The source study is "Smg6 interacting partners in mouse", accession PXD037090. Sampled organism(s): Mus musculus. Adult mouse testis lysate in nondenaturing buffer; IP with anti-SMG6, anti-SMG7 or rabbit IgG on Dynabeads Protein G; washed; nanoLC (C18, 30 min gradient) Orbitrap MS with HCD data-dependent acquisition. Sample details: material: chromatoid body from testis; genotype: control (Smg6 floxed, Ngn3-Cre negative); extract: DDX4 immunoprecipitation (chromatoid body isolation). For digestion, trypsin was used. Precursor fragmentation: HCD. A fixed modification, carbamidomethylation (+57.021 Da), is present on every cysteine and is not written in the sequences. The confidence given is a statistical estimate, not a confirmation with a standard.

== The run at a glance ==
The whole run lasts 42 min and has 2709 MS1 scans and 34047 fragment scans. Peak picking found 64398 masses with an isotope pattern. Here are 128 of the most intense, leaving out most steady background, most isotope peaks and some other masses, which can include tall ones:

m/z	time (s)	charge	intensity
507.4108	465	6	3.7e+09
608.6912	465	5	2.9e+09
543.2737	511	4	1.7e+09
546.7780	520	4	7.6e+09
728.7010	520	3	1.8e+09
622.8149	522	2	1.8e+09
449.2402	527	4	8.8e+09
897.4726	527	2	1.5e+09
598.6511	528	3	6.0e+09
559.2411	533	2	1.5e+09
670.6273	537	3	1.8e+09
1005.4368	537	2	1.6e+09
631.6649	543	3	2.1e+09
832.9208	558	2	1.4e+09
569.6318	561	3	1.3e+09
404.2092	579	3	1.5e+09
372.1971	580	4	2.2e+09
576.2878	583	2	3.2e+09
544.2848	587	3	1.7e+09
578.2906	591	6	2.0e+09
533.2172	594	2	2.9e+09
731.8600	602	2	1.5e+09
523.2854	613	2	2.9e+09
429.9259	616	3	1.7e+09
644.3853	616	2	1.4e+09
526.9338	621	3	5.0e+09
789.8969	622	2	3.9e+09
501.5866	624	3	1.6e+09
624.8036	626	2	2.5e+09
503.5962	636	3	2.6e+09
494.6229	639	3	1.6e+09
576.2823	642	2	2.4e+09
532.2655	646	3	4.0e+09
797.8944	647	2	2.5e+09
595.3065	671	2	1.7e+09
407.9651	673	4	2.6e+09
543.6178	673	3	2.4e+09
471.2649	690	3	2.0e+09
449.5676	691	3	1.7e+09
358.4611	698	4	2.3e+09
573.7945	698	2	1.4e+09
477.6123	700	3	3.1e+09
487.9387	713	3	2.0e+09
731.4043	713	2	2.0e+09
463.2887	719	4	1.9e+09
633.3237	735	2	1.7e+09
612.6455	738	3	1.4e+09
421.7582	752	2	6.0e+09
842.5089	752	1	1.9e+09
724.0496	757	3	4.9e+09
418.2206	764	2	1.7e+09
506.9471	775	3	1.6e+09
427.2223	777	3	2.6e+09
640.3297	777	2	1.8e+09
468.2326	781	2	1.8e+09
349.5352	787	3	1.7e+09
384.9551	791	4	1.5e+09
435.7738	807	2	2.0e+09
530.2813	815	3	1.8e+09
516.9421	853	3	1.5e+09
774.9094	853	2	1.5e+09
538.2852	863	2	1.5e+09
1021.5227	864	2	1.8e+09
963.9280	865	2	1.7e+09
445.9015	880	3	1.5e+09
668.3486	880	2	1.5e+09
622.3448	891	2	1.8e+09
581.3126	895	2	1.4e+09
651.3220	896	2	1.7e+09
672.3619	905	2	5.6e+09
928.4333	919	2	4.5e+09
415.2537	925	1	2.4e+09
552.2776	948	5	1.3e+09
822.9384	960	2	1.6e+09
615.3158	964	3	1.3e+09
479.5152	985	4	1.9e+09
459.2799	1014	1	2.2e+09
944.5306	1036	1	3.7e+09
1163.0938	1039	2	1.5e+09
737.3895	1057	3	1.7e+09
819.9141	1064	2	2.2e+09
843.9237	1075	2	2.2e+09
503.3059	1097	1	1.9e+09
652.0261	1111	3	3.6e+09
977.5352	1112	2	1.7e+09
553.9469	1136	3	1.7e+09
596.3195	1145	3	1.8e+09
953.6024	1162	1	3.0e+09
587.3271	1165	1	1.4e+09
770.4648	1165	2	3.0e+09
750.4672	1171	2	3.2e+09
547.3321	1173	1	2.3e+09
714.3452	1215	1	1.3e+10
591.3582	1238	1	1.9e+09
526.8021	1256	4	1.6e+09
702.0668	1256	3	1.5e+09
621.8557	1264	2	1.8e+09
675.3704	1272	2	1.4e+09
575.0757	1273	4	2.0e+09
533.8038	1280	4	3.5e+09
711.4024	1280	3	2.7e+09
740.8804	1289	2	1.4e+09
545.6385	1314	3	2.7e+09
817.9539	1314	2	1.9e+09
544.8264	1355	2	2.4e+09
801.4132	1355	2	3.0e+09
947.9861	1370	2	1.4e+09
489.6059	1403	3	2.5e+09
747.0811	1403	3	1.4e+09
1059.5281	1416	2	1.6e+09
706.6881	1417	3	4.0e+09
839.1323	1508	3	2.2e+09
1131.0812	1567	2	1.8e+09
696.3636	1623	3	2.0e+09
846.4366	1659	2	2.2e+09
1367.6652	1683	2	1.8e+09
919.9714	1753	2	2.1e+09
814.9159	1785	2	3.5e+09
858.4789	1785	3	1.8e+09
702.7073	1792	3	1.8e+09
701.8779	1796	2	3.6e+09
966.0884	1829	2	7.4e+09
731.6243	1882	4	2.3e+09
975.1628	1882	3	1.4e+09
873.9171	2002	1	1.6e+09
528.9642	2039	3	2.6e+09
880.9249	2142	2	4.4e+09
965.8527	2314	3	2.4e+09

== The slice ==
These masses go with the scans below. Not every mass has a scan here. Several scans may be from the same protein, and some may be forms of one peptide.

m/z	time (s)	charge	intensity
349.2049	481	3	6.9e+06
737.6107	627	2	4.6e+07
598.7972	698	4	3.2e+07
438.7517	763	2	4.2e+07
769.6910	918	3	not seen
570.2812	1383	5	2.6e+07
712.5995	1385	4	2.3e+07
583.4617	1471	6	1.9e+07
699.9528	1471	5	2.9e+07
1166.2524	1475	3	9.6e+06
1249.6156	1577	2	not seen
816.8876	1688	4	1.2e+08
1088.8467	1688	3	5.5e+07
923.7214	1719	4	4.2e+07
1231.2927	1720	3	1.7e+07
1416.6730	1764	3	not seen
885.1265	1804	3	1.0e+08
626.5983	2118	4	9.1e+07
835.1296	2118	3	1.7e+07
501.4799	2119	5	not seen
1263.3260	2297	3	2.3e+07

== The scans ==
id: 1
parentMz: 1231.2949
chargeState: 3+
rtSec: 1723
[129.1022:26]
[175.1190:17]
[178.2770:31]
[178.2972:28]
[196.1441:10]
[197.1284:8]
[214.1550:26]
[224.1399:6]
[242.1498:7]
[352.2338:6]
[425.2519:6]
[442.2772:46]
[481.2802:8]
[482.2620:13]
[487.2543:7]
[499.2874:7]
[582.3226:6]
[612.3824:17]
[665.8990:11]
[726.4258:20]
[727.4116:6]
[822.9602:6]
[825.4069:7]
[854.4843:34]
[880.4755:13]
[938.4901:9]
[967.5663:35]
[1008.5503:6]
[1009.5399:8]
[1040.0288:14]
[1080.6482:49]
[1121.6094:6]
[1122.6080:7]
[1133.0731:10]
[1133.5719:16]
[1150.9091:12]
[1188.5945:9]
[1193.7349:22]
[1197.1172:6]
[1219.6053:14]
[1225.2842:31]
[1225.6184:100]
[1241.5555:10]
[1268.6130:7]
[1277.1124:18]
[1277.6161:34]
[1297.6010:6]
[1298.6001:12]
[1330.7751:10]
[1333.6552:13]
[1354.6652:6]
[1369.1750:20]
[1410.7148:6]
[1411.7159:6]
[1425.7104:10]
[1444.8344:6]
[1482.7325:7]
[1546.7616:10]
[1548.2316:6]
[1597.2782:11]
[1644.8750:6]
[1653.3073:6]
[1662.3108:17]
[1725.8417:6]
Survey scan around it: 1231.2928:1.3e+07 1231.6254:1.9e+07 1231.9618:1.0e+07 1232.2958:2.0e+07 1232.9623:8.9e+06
Peptide candidates:
1. QIKETGANLAICQWGFDDEANHLLLQNGLPAVR (prob. 0.99)
From: T-complex protein 1 subunit epsilon (Cct5, P80316)
Fragment matches: y1 (175.1190) | y4 (442.2772) | y6 (612.3824) | y7 (726.4258) | y8 (854.4843) | y9 (967.5663) | y10 (1080.6482) | y11 (1193.7349) | y12 (1330.7751) | y12^2 (665.8990) | y13 (1444.8344) | y15^2 (822.9602) | y16^2 (880.4755) | y19^2 (1040.0288) | y20^2 (1133.0731) | y21^2 (1197.1172) | y22^2 (1277.1124) | y23^2 (1333.6552) | y24^2 (1369.1750) | y25^2 (1425.7104) | y26^2 (1482.7325) | y28^2 (1546.7616) | y29^2 (1597.2782) | y31^2 (1725.8417) | y31^3 (1150.9091) | b2 (242.1498) | b4 (499.2874) | y4-17 (425.2519) | y21-17^2 (1188.5945) | y22-17^2 (1268.6130) | y30-17^2 (1653.3073) | b2-18 (224.1399) | b3-18 (352.2338) | b4-18 (481.2802) | b4-17 (482.2620) | b5-18 (582.3226) | b8-17 (825.4069) | b9-17 (938.4901) | b10-18 (1008.5503) | b10-17 (1009.5399) | b11-17 (1122.6080) | b13-17 (1410.7148) | b22-17^2 (1241.5555) | b23-18^2 (1297.6010) | a2 (214.1550) | precursor-18^3 (1225.2842) | precursor-17^3 (1225.6184) | y20^2 isotope (1133.5719) | y22^2 isotope (1277.6161) | b13-17 isotope (1411.7159)

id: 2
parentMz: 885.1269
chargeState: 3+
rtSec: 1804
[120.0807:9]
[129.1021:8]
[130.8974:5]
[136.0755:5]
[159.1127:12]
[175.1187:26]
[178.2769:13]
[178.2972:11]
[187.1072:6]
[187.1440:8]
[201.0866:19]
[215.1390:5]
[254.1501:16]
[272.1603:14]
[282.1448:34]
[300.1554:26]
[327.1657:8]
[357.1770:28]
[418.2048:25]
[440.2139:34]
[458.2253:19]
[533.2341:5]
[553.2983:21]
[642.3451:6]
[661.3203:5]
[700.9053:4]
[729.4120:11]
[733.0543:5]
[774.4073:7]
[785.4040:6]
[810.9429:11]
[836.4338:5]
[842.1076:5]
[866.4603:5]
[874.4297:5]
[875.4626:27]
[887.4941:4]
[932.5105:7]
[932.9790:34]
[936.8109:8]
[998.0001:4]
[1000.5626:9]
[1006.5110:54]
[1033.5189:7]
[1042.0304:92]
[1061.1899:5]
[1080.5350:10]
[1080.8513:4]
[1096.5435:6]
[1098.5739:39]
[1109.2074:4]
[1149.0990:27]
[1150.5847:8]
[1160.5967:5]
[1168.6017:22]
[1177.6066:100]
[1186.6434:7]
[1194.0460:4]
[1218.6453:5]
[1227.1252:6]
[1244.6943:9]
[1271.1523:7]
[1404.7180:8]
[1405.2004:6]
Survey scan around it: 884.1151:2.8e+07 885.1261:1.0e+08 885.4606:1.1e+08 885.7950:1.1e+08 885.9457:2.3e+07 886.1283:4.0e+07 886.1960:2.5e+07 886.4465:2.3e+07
Peptide candidates:
1. (ac)-ASVGTLAFDEYGRPFLIIKDQDR (prob. 0.99)
From: T-complex protein 1 subunit epsilon (Cct5, P80316)
Fragment matches: y1 (175.1187) | y3 (418.2048) | y4 (533.2341) | y5 (661.3203) | y6 (774.4073) | y7 (887.4941) | y8 (1000.5626) | y10 (1244.6943) | y11^2 (700.9053) | y12^2 (729.4120) | y13^2 (810.9429) | y14^2 (875.4626) | y15^2 (932.9790) | y16^2 (1006.5110) | y17^2 (1042.0304) | y18^2 (1098.5739) | y19^2 (1149.0990) | y20^2 (1177.6066) | y20^3 (785.4040) | y21^2 (1227.1252) | b2 (201.0866) | b3 (300.1554) | b4 (357.1770) | b5 (458.2253) | b7 (642.3451) | y14-18^2 (866.4603) | y16-17^2 (998.0001) | y17-17^2 (1033.5189) | y20-18^2 (1168.6017) | y21-17^2 (1218.6453) | b3-18 (282.1448) | b5-18 (440.2139) | b6-18 (553.2983) | a3 (272.1603) | internal-SV-28 (159.1127) | internal-SV (187.1072) | internal-TL-28 (187.1440) | internal-TL (215.1390) | F immonium (120.0807) | Y immonium (136.0755)

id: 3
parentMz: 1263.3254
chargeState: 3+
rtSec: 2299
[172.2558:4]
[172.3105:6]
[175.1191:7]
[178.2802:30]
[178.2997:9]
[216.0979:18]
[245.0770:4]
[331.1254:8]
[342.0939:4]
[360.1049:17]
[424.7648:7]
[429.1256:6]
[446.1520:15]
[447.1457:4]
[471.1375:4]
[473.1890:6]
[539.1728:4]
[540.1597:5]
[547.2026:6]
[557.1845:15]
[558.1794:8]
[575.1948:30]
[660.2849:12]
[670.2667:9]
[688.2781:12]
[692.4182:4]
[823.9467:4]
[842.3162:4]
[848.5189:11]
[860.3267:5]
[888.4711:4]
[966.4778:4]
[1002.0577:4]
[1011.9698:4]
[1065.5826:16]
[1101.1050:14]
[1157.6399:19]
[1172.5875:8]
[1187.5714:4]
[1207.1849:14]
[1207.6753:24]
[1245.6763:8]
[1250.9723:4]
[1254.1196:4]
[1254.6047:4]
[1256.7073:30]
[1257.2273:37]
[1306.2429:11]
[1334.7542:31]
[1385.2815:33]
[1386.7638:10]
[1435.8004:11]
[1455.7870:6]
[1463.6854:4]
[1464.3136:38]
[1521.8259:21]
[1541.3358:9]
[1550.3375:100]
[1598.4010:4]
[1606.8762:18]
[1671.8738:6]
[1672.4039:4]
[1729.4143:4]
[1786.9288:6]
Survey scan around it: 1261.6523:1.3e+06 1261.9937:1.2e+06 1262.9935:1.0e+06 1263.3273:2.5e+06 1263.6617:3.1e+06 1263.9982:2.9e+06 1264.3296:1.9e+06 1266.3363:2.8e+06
Peptide candidates:
1. SQDDEIGDGTTGVVVLAGALLEEAEQLLDRGIHPIR via the M+1 peak (prob. 0.99)
From: T-complex protein 1 subunit epsilon (Cct5, P80316)
Fragment matches: y1 (175.1191) | y6 (692.4182) | y7 (848.5189) | y7^2 (424.7648) | y14^2 (823.9467) | y15^2 (888.4711) | y19^2 (1065.5826) | y20^2 (1101.1050) | y21^2 (1157.6399) | y22^2 (1207.1849) | y23^2 (1256.7073) | y24^2 (1306.2429) | y25^2 (1334.7542) | y26^2 (1385.2815) | y27^2 (1435.8004) | y28^2 (1464.3136) | y29^2 (1521.8259) | y30^2 (1550.3375) | y31^2 (1606.8762) | b2 (216.0979) | b3 (331.1254) | b4 (446.1520) | b5 (575.1948) | b6 (688.2781) | b8 (860.3267) | y28-17^2 (1455.7870) | y30-18^2 (1541.3358) | b4-17 (429.1256) | b5-18 (557.1845) | b6-18 (670.2667) | b8-18 (842.3162) | a6 (660.2849) | internal-DE (245.0770) | internal-DDE-18 (342.0939) | internal-DDE (360.1049) | internal-DDEI (473.1890)

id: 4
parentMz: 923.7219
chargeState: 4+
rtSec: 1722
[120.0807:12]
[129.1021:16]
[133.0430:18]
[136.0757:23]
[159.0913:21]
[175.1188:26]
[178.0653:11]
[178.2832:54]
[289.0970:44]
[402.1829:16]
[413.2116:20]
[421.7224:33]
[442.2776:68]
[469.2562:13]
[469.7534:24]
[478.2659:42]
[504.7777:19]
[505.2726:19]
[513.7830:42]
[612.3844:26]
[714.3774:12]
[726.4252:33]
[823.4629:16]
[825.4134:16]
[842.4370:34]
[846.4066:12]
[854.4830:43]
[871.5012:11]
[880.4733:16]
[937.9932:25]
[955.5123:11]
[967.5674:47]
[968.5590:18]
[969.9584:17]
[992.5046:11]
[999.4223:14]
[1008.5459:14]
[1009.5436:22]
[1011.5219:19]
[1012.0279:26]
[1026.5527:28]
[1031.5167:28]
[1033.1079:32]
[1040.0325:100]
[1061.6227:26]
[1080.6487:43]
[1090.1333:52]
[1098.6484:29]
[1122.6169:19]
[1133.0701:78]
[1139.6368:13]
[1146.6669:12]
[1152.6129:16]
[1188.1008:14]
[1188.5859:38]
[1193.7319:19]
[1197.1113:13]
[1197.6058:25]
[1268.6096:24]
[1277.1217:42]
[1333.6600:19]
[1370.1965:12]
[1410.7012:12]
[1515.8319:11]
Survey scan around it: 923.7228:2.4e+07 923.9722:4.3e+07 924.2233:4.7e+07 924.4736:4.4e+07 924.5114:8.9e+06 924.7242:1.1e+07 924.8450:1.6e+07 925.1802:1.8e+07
The same neutral mass as scan 1, in a different charge state and at about the same time. Shared peaks include scan 1's y10, y11, y16^2, y19^2, y20^2, y21^2, y22^2 and y23^2.
Peptide candidates:
1. QIKETGANLAICQWGFDDEANHLLLQNGLPAVR (prob. 0.99)
From: T-complex protein 1 subunit epsilon (Cct5, P80316)
Fragment matches: y1 (175.1188) | y4 (442.2776) | y6 (612.3844) | y7 (726.4252) | y8 (854.4830) | y9 (967.5674) | y10 (1080.6487) | y11 (1193.7319) | y16^2 (880.4733) | y17^2 (937.9932) | y18^2 (1011.5219) | y19^2 (1040.0325) | y20^2 (1133.0701) | y21^2 (1197.1113) | y22^2 (1277.1217) | y23^2 (1333.6600) | y28^3 (1031.5167) | b8 (842.4370) | b8^2 (421.7224) | b9 (955.5123) | b9^2 (478.2659) | b10 (1026.5527) | b10^2 (513.7830) | b11 (1139.6368) | b13^2 (714.3774) | y21-18^2 (1188.1008) | y22-17^2 (1268.6096) | b8-17 (825.4134) | b8-17^2 (413.2116) | b9-18^2 (469.2562) | b9-17^2 (469.7534) | b10-18 (1008.5459) | b10-17 (1009.5436) | b10-18^2 (504.7777) | b10-17^2 (505.2726) | b11-17 (1122.6169) | b13-17 (1410.7012) | internal-CQ (289.0970) | internal-ICQ (402.1829) | F immonium (120.0807) | C(cam) immonium (133.0430) | W immonium (159.0913) | y18^2 isotope (1012.0279) | y21^2 isotope (1197.6058)

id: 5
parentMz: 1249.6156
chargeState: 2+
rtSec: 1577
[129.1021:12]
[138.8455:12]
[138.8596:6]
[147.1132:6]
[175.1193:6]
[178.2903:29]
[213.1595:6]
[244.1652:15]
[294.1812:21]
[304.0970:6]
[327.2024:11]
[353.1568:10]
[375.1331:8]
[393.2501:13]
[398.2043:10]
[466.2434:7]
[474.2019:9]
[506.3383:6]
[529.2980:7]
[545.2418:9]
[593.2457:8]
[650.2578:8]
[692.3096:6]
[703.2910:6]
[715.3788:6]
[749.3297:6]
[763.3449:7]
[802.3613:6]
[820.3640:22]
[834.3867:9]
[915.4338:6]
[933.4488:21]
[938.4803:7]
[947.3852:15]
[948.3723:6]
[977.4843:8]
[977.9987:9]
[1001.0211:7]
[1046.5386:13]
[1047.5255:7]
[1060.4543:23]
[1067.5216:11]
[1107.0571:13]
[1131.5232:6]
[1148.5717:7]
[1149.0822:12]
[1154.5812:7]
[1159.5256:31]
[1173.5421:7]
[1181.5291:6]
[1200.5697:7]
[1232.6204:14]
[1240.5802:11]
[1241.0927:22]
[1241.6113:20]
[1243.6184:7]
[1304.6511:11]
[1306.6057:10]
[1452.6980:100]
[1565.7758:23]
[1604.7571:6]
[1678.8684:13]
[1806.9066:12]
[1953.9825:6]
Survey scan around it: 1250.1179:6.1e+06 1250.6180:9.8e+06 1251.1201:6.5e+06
Peptide candidates:
1. VADGMAFGALLPCKECSGQLVFK (prob. 0.99)
From: Poly [ADP-ribose] polymerase (Parp1, Q921K2)
Fragment matches: y1 (147.1132) | y2 (294.1812) | y3 (393.2501) | y4 (506.3383) | y8 (938.4803) | y9 (1067.5216) | y12 (1452.6980) | y13 (1565.7758) | y14 (1678.8684) | y16 (1806.9066) | y17 (1953.9825) | y17^2 (977.4843) | y20^2 (1107.0571) | b5 (474.2019) | b6 (545.2418) | b7 (692.3096) | b8 (749.3297) | b9 (820.3640) | b10 (933.4488) | b11 (1046.5386) | y1-18 (129.1021) | b9-18 (802.3613) | b10-18 (915.4338) | precursor-17^2 (1241.0927) | internal-LV (213.1595) | internal-DGM (304.0970) | internal-ADGM (375.1331)

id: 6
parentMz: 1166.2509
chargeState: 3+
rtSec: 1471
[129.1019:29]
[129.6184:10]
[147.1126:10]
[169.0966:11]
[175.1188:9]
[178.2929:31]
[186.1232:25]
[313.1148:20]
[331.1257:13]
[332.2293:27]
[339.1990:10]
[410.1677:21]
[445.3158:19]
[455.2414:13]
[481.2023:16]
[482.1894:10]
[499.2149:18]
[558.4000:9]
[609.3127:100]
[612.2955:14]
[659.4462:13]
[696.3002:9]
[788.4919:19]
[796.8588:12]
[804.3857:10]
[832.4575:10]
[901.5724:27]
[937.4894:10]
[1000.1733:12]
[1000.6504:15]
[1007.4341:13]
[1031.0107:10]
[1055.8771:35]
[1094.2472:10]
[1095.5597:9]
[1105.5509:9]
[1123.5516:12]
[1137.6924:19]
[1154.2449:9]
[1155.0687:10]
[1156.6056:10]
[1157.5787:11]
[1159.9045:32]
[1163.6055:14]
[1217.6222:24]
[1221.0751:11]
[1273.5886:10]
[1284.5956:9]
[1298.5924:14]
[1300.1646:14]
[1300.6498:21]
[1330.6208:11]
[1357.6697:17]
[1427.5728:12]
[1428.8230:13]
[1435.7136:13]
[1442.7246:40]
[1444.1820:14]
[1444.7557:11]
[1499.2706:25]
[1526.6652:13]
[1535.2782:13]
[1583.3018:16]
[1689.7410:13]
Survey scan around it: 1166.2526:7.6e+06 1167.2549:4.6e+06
Peptide candidates:
1. ESNPALGIDCLHKGSNDMQYQHVIETLIGKK via the M+1 peak (prob. 0.99)
From: T-complex protein 1 subunit epsilon (Cct5, P80316)
Fragment matches: y1 (147.1126) | y3 (332.2293) | y4 (445.3158) | y5 (558.4000) | y6 (659.4462) | y7 (788.4919) | y8 (901.5724) | y9 (1000.6504) | y10 (1137.6924) | y12 (1428.8230) | y18^2 (1031.0107) | y20^2 (1163.6055) | y22^2 (1300.1646) | y23^2 (1357.6697) | y25^2 (1442.7246) | y26^2 (1499.2706) | y28^2 (1583.3018) | y28^3 (1055.8771) | b3 (331.1257) | b5 (499.2149) | b6 (612.2955) | b13 (1435.7136) | y1-18 (129.1019) | y20-17^2 (1155.0687) | b3-18 (313.1148) | b4-18 (410.1677) | b5-18 (481.2023) | b5-17 (482.1894) | precursor-18^3 (1159.9045) | internal-PA (169.0966) | internal-KG (186.1232)

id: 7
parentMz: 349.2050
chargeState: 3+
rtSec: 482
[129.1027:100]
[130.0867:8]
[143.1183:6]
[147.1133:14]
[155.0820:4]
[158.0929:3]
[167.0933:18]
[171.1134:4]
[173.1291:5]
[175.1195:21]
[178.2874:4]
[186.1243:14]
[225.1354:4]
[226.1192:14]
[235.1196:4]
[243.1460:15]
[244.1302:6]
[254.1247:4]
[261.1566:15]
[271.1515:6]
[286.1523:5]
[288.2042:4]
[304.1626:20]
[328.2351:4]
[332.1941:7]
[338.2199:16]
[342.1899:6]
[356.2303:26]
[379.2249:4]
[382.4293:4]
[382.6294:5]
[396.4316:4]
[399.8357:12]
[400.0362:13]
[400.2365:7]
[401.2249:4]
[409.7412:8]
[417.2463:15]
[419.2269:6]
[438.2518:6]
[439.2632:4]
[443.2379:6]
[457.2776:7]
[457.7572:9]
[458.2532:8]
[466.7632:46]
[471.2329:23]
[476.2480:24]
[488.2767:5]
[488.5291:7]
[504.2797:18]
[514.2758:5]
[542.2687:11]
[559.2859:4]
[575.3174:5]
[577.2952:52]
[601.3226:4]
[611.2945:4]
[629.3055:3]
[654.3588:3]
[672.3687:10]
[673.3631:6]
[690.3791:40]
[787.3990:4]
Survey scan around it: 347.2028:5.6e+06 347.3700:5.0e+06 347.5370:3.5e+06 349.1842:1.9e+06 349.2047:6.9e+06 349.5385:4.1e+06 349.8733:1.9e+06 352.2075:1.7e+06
Peptide candidates:
1. LGGKLTGSANK (prob. 0.99)
From: Poly [ADP-ribose] polymerase (Parp1, Q921K2)
Fragment matches: y1 (147.1133) | y2 (261.1566) | y3 (332.1941) | y4 (419.2269) | y5 (476.2480) | y6 (577.2952) | y7 (690.3791) | y8^2 (409.7412) | y9^2 (438.2518) | y10^2 (466.7632) | b2 (171.1134) | b4 (356.2303) | y1-18 (129.1027) | y1-17 (130.0867) | y2-18 (243.1460) | y2-17 (244.1302) | y6-18 (559.2859) | y7-18 (672.3687) | y8-17^2 (401.2249) | y10-18^2 (457.7572) | y10-17^2 (458.2532) | b4-18 (338.2199) | a2 (143.1183) | a4 (328.2351) | internal-GK (186.1243)

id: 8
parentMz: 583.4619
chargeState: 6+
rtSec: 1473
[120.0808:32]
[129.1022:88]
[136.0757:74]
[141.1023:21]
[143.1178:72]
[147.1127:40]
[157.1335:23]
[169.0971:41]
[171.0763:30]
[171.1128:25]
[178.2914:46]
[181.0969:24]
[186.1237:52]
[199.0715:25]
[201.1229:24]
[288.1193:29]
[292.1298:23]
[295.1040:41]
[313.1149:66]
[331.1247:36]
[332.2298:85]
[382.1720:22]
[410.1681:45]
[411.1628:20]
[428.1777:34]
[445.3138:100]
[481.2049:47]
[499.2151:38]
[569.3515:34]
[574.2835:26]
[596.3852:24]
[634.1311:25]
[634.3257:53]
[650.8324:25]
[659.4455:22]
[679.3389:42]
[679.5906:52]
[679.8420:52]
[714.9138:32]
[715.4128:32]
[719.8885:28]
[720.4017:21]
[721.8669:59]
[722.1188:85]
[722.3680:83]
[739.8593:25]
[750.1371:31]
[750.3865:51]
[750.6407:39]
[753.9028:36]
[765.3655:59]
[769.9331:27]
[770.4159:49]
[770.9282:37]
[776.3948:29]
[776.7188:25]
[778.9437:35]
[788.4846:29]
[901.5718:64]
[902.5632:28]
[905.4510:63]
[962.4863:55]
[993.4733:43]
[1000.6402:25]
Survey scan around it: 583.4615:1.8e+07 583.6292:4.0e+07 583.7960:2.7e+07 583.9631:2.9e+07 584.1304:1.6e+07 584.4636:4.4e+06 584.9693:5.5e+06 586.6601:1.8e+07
Peptide candidates:
1. ESNPALGIDCLHKGSNDMQYQHVIETLIGKK (prob. 0.90)
From: T-complex protein 1 subunit epsilon (Cct5, P80316)
Fragment matches: y1 (147.1127) | y3 (332.2298) | y4 (445.3138) | y6 (659.4455) | y7 (788.4846) | y8 (901.5718) | y9 (1000.6402) | y10^2 (569.3515) | y12^2 (714.9138) | y13^2 (778.9437) | y23^3 (905.4510) | b3 (331.1247) | b4 (428.1777) | b5 (499.2151) | y1-18 (129.1022) | y13-18^2 (769.9331) | b2-18 (199.0715) | b3-18 (313.1149) | b4-18 (410.1681) | b5-18 (481.2049) | Y immonium (136.0757) | y12^2 isotope (715.4128)
Likely also present: ATDIMDAMLGK, 2+, precursor 583.28. Ions: b3 (288.1193) | y6 (634.3257) | y7 (765.3655) | y9 (993.4733)

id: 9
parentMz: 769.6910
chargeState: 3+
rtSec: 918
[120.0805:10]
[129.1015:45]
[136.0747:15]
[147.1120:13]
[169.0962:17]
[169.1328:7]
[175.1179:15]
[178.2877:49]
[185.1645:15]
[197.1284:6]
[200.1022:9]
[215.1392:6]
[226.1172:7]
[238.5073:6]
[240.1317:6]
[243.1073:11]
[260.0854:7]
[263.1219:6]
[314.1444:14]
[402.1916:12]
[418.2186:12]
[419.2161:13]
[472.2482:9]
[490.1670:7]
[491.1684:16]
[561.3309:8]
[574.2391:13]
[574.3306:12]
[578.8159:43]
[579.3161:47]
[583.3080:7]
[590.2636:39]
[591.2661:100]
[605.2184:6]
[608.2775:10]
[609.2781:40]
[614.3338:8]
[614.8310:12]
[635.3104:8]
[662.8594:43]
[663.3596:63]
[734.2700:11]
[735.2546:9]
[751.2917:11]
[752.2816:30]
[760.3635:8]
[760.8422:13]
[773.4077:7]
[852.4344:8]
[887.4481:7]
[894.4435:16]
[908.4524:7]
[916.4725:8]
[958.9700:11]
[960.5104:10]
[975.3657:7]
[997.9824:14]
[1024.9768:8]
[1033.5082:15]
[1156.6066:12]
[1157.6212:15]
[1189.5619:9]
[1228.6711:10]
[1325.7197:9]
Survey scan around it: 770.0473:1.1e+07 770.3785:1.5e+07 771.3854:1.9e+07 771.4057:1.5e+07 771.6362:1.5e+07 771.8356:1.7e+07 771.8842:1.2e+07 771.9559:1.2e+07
Peptide candidates:
1. GSDMESTQDQPVKMTSLPAER (prob. 0.90)
From: Glycylpeptide N-tetradecanoyltransferase 1 (Nmt1, O70310)
Fragment matches: y1 (175.1179) | y4 (472.2482) | y7 (773.4077) | y11 (1228.6711) | y11^2 (614.8310) | y16^2 (894.4435) | y17^2 (958.9700) | b3 (260.0854)

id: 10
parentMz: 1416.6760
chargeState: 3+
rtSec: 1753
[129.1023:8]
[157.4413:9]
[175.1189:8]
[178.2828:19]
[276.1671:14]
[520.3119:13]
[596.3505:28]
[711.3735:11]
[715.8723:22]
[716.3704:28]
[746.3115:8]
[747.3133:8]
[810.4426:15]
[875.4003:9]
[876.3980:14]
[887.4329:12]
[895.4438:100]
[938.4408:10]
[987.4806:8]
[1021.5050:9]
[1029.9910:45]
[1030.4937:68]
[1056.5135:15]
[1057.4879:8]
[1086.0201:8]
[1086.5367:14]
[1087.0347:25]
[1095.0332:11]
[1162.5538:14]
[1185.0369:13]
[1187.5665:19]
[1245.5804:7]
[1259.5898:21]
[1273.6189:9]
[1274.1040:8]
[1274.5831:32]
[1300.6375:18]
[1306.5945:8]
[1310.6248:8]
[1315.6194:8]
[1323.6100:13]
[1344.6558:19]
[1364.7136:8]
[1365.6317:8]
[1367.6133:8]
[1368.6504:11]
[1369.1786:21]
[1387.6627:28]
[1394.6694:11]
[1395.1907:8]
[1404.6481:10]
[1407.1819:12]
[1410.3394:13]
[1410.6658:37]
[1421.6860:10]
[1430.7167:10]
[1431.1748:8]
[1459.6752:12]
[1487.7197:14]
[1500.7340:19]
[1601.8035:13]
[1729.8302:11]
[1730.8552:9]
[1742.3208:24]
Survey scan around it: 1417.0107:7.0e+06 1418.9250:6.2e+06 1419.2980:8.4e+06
Peptide candidates:
1. TSLGPNGLDKMMVDKDGDVTITNDGATILSMMDVDHQIAK via the M+1 peak (prob. 0.25)
2. TSLGPNGLDKMMVDKDGDVTITN(deam)DGATILSMMDVDHQIAK (prob. 0.25)
Either deamidation, or the instrument picked a heavier isotope.
From: T-complex protein 1 subunit epsilon (Cct5, P80316), if the peptide is right
Fragment matches, taking the likeliest candidate: y5 (596.3505) | y6 (711.3735) | y7 (810.4426) | y9 (1056.5135) | y10 (1187.5665) | y11 (1274.5831) | y12 (1387.6627) | y13 (1500.7340) | y14 (1601.8035) | y16 (1729.8302) | y19^2 (1030.4937) | y20^2 (1087.0347) | y26^2 (1394.6694) | b12 (1245.5804) | b13 (1344.6558) | b14 (1459.6752) | b19^2 (987.4806) | b24^2 (1259.5898) | b26^2 (1323.6100) | b28^2 (1430.7167) | y1-18 (129.1023) | y19-18^2 (1021.5050) | b21-17^2 (1086.0201) | b27-17^2 (1365.6317) | b28-18^2 (1421.6860) | precursor-18^3 (1410.3394) | precursor-17^3 (1410.6658)

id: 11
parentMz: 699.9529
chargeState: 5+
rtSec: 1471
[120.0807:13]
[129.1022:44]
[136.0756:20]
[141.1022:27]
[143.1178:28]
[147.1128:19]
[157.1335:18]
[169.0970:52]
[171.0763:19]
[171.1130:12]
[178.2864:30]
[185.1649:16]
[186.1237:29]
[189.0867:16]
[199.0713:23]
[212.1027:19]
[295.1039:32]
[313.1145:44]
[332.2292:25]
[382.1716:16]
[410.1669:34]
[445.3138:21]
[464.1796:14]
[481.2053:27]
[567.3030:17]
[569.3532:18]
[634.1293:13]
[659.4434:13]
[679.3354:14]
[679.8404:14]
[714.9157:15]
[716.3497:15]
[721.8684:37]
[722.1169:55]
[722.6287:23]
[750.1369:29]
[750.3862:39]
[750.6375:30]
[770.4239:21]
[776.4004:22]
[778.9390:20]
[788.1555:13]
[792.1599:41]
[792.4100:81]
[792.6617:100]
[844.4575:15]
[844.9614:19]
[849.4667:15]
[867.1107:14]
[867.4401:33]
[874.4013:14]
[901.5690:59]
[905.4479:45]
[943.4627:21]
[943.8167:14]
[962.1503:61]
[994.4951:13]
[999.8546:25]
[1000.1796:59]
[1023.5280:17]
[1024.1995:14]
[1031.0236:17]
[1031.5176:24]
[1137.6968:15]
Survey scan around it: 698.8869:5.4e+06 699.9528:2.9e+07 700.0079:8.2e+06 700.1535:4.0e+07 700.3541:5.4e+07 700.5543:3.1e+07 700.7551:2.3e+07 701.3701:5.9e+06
Same neutral mass as scan 8, in a different charge state and at about the same time. Shared peaks include that scan's y3, y4, y6, y8, y10^2, y12^2, y13^2 and y23^3.
Peptide candidates:
1. ESNPALGIDCLHKGSNDMQYQHVIETLIGKK (prob. 0.99)
From: T-complex protein 1 subunit epsilon (Cct5, P80316)
Fragment matches: y1 (147.1128) | y3 (332.2292) | y4 (445.3138) | y6 (659.4434) | y8 (901.5690) | y10 (1137.6968) | y10^2 (569.3532) | y12^2 (714.9157) | y13^2 (778.9390) | y14^2 (844.4575) | y18^2 (1031.0236) | y22^3 (867.1107) | y23^3 (905.4479) | y25^3 (962.1503) | y26^3 (999.8546) | y27^3 (1023.5280) | y1-18 (129.1022) | y13-17^2 (770.4239) | b2-18 (199.0713) | b3-18 (313.1145) | b4-18 (410.1669) | b5-18 (481.2053) | a2 (189.0867) | Y immonium (136.0756) | y14^2 isotope (844.9614) | y22^3 isotope (867.4401) | y18^2 isotope (1031.5176)

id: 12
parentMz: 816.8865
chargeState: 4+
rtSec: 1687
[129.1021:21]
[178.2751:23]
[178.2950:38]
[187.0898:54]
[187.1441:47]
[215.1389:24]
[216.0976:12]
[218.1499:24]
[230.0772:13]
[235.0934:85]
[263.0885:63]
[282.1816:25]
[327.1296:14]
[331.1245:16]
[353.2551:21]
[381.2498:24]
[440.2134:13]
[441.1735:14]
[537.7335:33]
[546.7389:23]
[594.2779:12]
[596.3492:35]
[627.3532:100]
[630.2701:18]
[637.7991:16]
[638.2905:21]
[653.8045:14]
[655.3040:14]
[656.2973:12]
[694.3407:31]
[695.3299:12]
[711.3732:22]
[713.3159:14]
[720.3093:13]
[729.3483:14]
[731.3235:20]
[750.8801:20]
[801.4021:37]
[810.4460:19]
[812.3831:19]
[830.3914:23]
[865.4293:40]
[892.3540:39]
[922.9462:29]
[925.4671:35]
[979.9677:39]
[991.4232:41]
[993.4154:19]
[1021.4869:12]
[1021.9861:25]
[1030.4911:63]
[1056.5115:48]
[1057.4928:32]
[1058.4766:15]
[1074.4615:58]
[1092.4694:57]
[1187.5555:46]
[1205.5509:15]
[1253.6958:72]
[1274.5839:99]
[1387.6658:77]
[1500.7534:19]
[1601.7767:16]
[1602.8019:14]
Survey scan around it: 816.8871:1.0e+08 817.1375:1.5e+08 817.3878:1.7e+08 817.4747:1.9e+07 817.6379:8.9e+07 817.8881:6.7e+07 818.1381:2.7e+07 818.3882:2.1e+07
Peptide candidates:
1. MMVDKDGDVTITNDGATILSMMDVDHQIAK (prob. 0.99)
From: T-complex protein 1 subunit epsilon (Cct5, P80316)
Fragment matches: y2 (218.1499) | y5 (596.3492) | y6 (711.3732) | y7 (810.4460) | y8 (925.4671) | y9 (1056.5115) | y10 (1187.5555) | y10^2 (594.2779) | y11 (1274.5839) | y11^2 (637.7991) | y12 (1387.6658) | y12^2 (694.3407) | y13 (1500.7534) | y13^2 (750.8801) | y14^2 (801.4021) | y16^2 (865.4293) | y17^2 (922.9462) | y18^2 (979.9677) | y19^2 (1030.4911) | b2 (263.0885) | b6 (720.3093) | b8 (892.3540) | b9 (991.4232) | b10 (1092.4694) | b10^2 (546.7389) | b11 (1205.5509) | b12^2 (653.8045) | y1-18 (129.1021) | y19-18^2 (1021.4869) | y19-17^2 (1021.9861) | b10-18 (1074.4615) | b10-18^2 (537.7335) | a2 (235.0934) | precursor-18^4 (812.3831) | internal-TI-28 (187.1441) | internal-TI (215.1389) | internal-TN (216.0976) | internal-ND (230.0772) | internal-TND (331.1245)

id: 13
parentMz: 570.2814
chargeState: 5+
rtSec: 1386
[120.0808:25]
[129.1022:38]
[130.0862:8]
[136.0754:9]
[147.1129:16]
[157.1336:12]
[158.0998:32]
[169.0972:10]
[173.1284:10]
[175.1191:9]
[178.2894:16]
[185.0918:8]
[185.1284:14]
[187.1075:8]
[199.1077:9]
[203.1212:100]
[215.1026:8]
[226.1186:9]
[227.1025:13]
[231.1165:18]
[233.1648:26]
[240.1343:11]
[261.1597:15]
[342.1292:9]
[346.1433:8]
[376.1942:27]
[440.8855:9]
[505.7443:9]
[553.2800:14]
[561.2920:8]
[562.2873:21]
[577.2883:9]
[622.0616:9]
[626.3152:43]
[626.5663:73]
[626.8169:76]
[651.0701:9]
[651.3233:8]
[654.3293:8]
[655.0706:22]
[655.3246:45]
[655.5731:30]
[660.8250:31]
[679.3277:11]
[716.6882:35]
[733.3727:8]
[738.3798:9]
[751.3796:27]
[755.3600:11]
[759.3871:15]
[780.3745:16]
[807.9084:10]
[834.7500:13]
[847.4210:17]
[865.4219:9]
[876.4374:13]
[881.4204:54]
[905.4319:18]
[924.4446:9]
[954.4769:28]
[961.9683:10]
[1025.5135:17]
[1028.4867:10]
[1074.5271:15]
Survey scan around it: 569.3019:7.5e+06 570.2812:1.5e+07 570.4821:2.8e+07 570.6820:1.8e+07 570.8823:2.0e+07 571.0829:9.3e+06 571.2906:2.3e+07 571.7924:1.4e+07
Peptide candidates:
1. MVDPEKPQLGMIDRWYHPTCFVK (prob. 0.90)
From: Poly [ADP-ribose] polymerase (Parp1, Q921K2)
Fragment matches: y1 (147.1129) | y4 (553.2800) | y5 (654.3293) | y6 (751.3796) | y6^2 (376.1942) | y14^2 (905.4319) | y15^2 (961.9683) | y17^2 (1074.5271) | y17^3 (716.6882) | y18^3 (759.3871) | y20^3 (834.7500) | b2 (231.1165) | b3 (346.1433) | y1-18 (129.1022) | y1-17 (130.0862) | y6-18 (733.3727) | a2 (203.1212) | internal-DPE (342.1292) | F immonium (120.0808) | Y immonium (136.0754)

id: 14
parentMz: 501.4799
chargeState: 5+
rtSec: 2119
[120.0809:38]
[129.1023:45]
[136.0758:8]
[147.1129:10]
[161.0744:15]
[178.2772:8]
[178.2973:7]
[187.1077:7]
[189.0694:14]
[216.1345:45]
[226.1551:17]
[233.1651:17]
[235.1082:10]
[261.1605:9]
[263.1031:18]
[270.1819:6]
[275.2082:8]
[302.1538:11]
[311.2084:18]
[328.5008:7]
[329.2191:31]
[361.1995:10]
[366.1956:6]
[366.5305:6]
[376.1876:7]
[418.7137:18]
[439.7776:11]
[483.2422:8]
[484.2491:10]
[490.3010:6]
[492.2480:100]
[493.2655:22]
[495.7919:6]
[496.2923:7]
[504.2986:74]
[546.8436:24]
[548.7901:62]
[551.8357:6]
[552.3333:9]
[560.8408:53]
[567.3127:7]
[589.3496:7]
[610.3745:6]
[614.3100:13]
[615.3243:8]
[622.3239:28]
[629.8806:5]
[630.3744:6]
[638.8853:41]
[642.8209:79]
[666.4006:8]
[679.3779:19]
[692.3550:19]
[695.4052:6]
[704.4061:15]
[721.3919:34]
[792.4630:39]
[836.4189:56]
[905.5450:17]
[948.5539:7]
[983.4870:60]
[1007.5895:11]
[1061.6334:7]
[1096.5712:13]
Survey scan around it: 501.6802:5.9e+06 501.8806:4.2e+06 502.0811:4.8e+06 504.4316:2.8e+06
Peptide candidates:
1. SKLPKPVQELVGMIFDVESMKK (prob. 0.99)
From: Poly [ADP-ribose] polymerase (Parp1, Q921K2)
Fragment matches: y1 (147.1129) | y2 (275.2082) | y5 (622.3239) | y6 (721.3919) | y6^2 (361.1995) | y7 (836.4189) | y7^2 (418.7137) | y8 (983.4870) | y8^2 (492.2480) | y8^3 (328.5008) | y9 (1096.5712) | y9^2 (548.7901) | y9^3 (366.1956) | y10^2 (614.3100) | y11^2 (642.8209) | y12^2 (692.3550) | b2 (216.1345) | b3 (329.2191) | b8^2 (439.7776) | b9 (1007.5895) | b9^2 (504.2986) | b10^2 (560.8408) | b11^2 (610.3745) | b12^2 (638.8853) | b13^2 (704.4061) | y1-18 (129.1023) | y8-18^2 (483.2422) | b3-18 (311.2084) | b10-18^2 (551.8357) | b12-18^2 (629.8806) | b12-17^2 (630.3744) | b13-18^2 (695.4052) | internal-GM-28 (161.0744) | internal-GM (189.0694) | internal-PK (226.1551) | internal-IF-28 (233.1651) | internal-FD-28 (235.1082) | internal-IF (261.1605) | internal-FD (263.1031) | internal-LVG (270.1819) | internal-GMI (302.1538) | internal-IFD (376.1876) | internal-PVQEL (567.3127) | internal-PKPVQE (679.3779) | F immonium (120.0809) | y9^3 isotope (366.5305)

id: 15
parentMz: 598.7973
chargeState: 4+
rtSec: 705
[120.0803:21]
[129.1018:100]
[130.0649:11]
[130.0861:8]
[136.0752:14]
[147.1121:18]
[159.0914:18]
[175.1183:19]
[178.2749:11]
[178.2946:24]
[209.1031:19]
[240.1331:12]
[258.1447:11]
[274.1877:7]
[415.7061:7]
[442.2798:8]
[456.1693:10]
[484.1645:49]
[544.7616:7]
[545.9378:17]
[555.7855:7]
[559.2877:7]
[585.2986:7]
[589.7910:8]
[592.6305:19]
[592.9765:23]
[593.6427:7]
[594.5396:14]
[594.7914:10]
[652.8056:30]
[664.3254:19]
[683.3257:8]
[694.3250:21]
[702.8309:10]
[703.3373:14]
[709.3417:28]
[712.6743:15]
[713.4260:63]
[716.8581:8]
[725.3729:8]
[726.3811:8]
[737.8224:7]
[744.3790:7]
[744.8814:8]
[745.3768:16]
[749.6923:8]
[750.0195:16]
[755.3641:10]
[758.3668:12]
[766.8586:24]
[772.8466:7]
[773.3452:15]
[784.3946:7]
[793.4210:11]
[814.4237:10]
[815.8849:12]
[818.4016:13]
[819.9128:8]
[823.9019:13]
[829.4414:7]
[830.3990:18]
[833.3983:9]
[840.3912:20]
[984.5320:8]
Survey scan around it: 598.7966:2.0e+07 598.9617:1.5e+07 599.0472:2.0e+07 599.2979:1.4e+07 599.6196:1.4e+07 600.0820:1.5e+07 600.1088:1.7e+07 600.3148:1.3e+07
Peptide candidates:
1. KQAQEKFDLSENCSERPGLR (prob. 0.99)
From: Dynactin subunit 1 (Dctn1, O08788)
Fragment matches: y1 (175.1183) | y4 (442.2798) | y9^2 (544.7616) | y11^2 (652.8056) | y12^2 (709.3417) | y13^2 (766.8586) | y14^2 (840.3912) | y18^3 (712.6743) | y19^3 (755.3641) | b5 (585.2986) | b17^3 (683.3257) | b2-17 (240.1331) | b2-18^2 (120.0803) | precursor-17^4 (594.5396) | precursor-17^4 isotope (594.7914)

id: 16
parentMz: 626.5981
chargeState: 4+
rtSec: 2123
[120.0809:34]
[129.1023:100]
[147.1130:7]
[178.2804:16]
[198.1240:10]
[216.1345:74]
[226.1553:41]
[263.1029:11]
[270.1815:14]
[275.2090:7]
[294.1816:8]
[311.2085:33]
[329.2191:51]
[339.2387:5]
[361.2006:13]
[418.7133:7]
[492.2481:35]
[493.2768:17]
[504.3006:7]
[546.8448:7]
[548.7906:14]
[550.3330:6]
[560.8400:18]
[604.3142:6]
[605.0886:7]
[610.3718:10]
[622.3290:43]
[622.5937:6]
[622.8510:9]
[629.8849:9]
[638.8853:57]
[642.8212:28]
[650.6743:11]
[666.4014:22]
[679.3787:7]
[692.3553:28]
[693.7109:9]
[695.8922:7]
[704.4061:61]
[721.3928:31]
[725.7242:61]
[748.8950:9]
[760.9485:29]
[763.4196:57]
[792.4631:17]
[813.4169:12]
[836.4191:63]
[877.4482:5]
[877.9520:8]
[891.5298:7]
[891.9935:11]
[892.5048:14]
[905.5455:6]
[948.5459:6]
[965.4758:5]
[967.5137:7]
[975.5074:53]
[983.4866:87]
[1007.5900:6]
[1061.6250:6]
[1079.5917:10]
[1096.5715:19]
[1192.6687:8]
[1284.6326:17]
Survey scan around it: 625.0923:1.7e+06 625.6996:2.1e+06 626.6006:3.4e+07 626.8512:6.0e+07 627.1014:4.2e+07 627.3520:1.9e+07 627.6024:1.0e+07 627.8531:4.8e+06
The same neutral mass as scan 14, in a different charge state and at about the same time. The peaks in common include scan 14's y7, y7^2, y8, y8^2, y9, y9^2, y11^2 and y12^2.
Peptide candidates:
1. SKLPKPVQELVGMIFDVESMKK (prob. 0.99)
From: Poly [ADP-ribose] polymerase (Parp1, Q921K2)
Fragment matches: y1 (147.1130) | y2 (275.2090) | y4 (493.2768) | y5 (622.3290) | y6 (721.3928) | y6^2 (361.2006) | y7 (836.4191) | y7^2 (418.7133) | y8 (983.4866) | y8^2 (492.2481) | y9 (1096.5715) | y9^2 (548.7906) | y11 (1284.6326) | y11^2 (642.8212) | y12^2 (692.3553) | y13^2 (748.8950) | y14^2 (813.4169) | y15^2 (877.4482) | y17^2 (975.5074) | y17^3 (650.6743) | y19^3 (725.7242) | y20^3 (763.4196) | b2 (216.1345) | b3 (329.2191) | b9 (1007.5900) | b9^2 (504.3006) | b10^2 (560.8400) | b11^2 (610.3718) | b12^2 (638.8853) | b13^2 (704.4061) | b14^2 (760.9485) | b16^2 (891.9935) | y1-18 (129.1023) | y5-18 (604.3142) | y8-18 (965.4758) | b2-18 (198.1240) | b3-18 (311.2085) | b12-18^2 (629.8849) | b13-17^2 (695.8922) | internal-PK (226.1553) | internal-FD (263.1029) | internal-LVG (270.1815) | internal-KLP (339.2387) | internal-PKPVQ (550.3330) | internal-PKPVQE (679.3787) | F immonium (120.0809) | y15^2 isotope (877.9520)

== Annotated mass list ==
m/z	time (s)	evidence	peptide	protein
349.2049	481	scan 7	LGGKLTGSANK	Parp1
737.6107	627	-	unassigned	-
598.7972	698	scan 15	KQAQEKFDLSENCSERPGLR	Dctn1
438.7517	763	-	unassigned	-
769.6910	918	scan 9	GSDMESTQDQPVKMTSLPAER	Nmt1
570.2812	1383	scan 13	MVDPEKPQLGMIDRWYHPTCFVK	Parp1
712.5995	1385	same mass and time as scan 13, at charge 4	MVDPEKPQLGMIDRWYHPTCFVK	Parp1
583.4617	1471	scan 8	ESNPALGIDCLHKGSNDMQYQHVIETLIGKK	Cct5
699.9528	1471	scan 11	ESNPALGIDCLHKGSNDMQYQHVIETLIGKK	Cct5
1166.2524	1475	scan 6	ESNPALGIDCLHKGSNDMQYQHVIETLIGKK via the M+1 peak	Cct5
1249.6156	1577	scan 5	VADGMAFGALLPCKECSGQLVFK	Parp1
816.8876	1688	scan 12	MMVDKDGDVTITNDGATILSMMDVDHQIAK	Cct5
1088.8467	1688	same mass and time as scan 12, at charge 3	MMVDKDGDVTITNDGATILSMMDVDHQIAK	Cct5
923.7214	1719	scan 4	QIKETGANLAICQWGFDDEANHLLLQNGLPAVR	Cct5
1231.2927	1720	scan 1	QIKETGANLAICQWGFDDEANHLLLQNGLPAVR	Cct5
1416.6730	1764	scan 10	TSLGPNGLDKMMVDKDGDVTITNDGATILSMMDVDHQIAK via the M+1 peak (only a guess)	Cct5, if the peptide is right
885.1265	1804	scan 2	(ac)-ASVGTLAFDEYGRPFLIIKDQDR	Cct5
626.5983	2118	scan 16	SKLPKPVQELVGMIFDVESMKK	Parp1
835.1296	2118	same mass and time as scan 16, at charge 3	SKLPKPVQELVGMIFDVESMKK	Parp1
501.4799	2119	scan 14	SKLPKPVQELVGMIFDVESMKK	Parp1
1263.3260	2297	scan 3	SQDDEIGDGTTGVVVLAGALLEEAEQLLDRGIHPIR via the M+1 peak	Cct5

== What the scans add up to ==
- Scans 1, 2, 3, 4, 6, 8, 11 and 12: 5 peptides of T-complex protein 1 subunit epsilon (Cct5, P80316). These scans cover residues 2-24, 60-89, 97-132, 291-323 and 484-514 of its 541 residues. Scan 10 may belong here too.
- Scans 5, 7, 13, 14 and 16: 4 peptides of Poly [ADP-ribose] polymerase (Parp1, Q921K2). These scans cover residues 143-165, 284-306, 416-426 and 663-684 of its 1014 residues.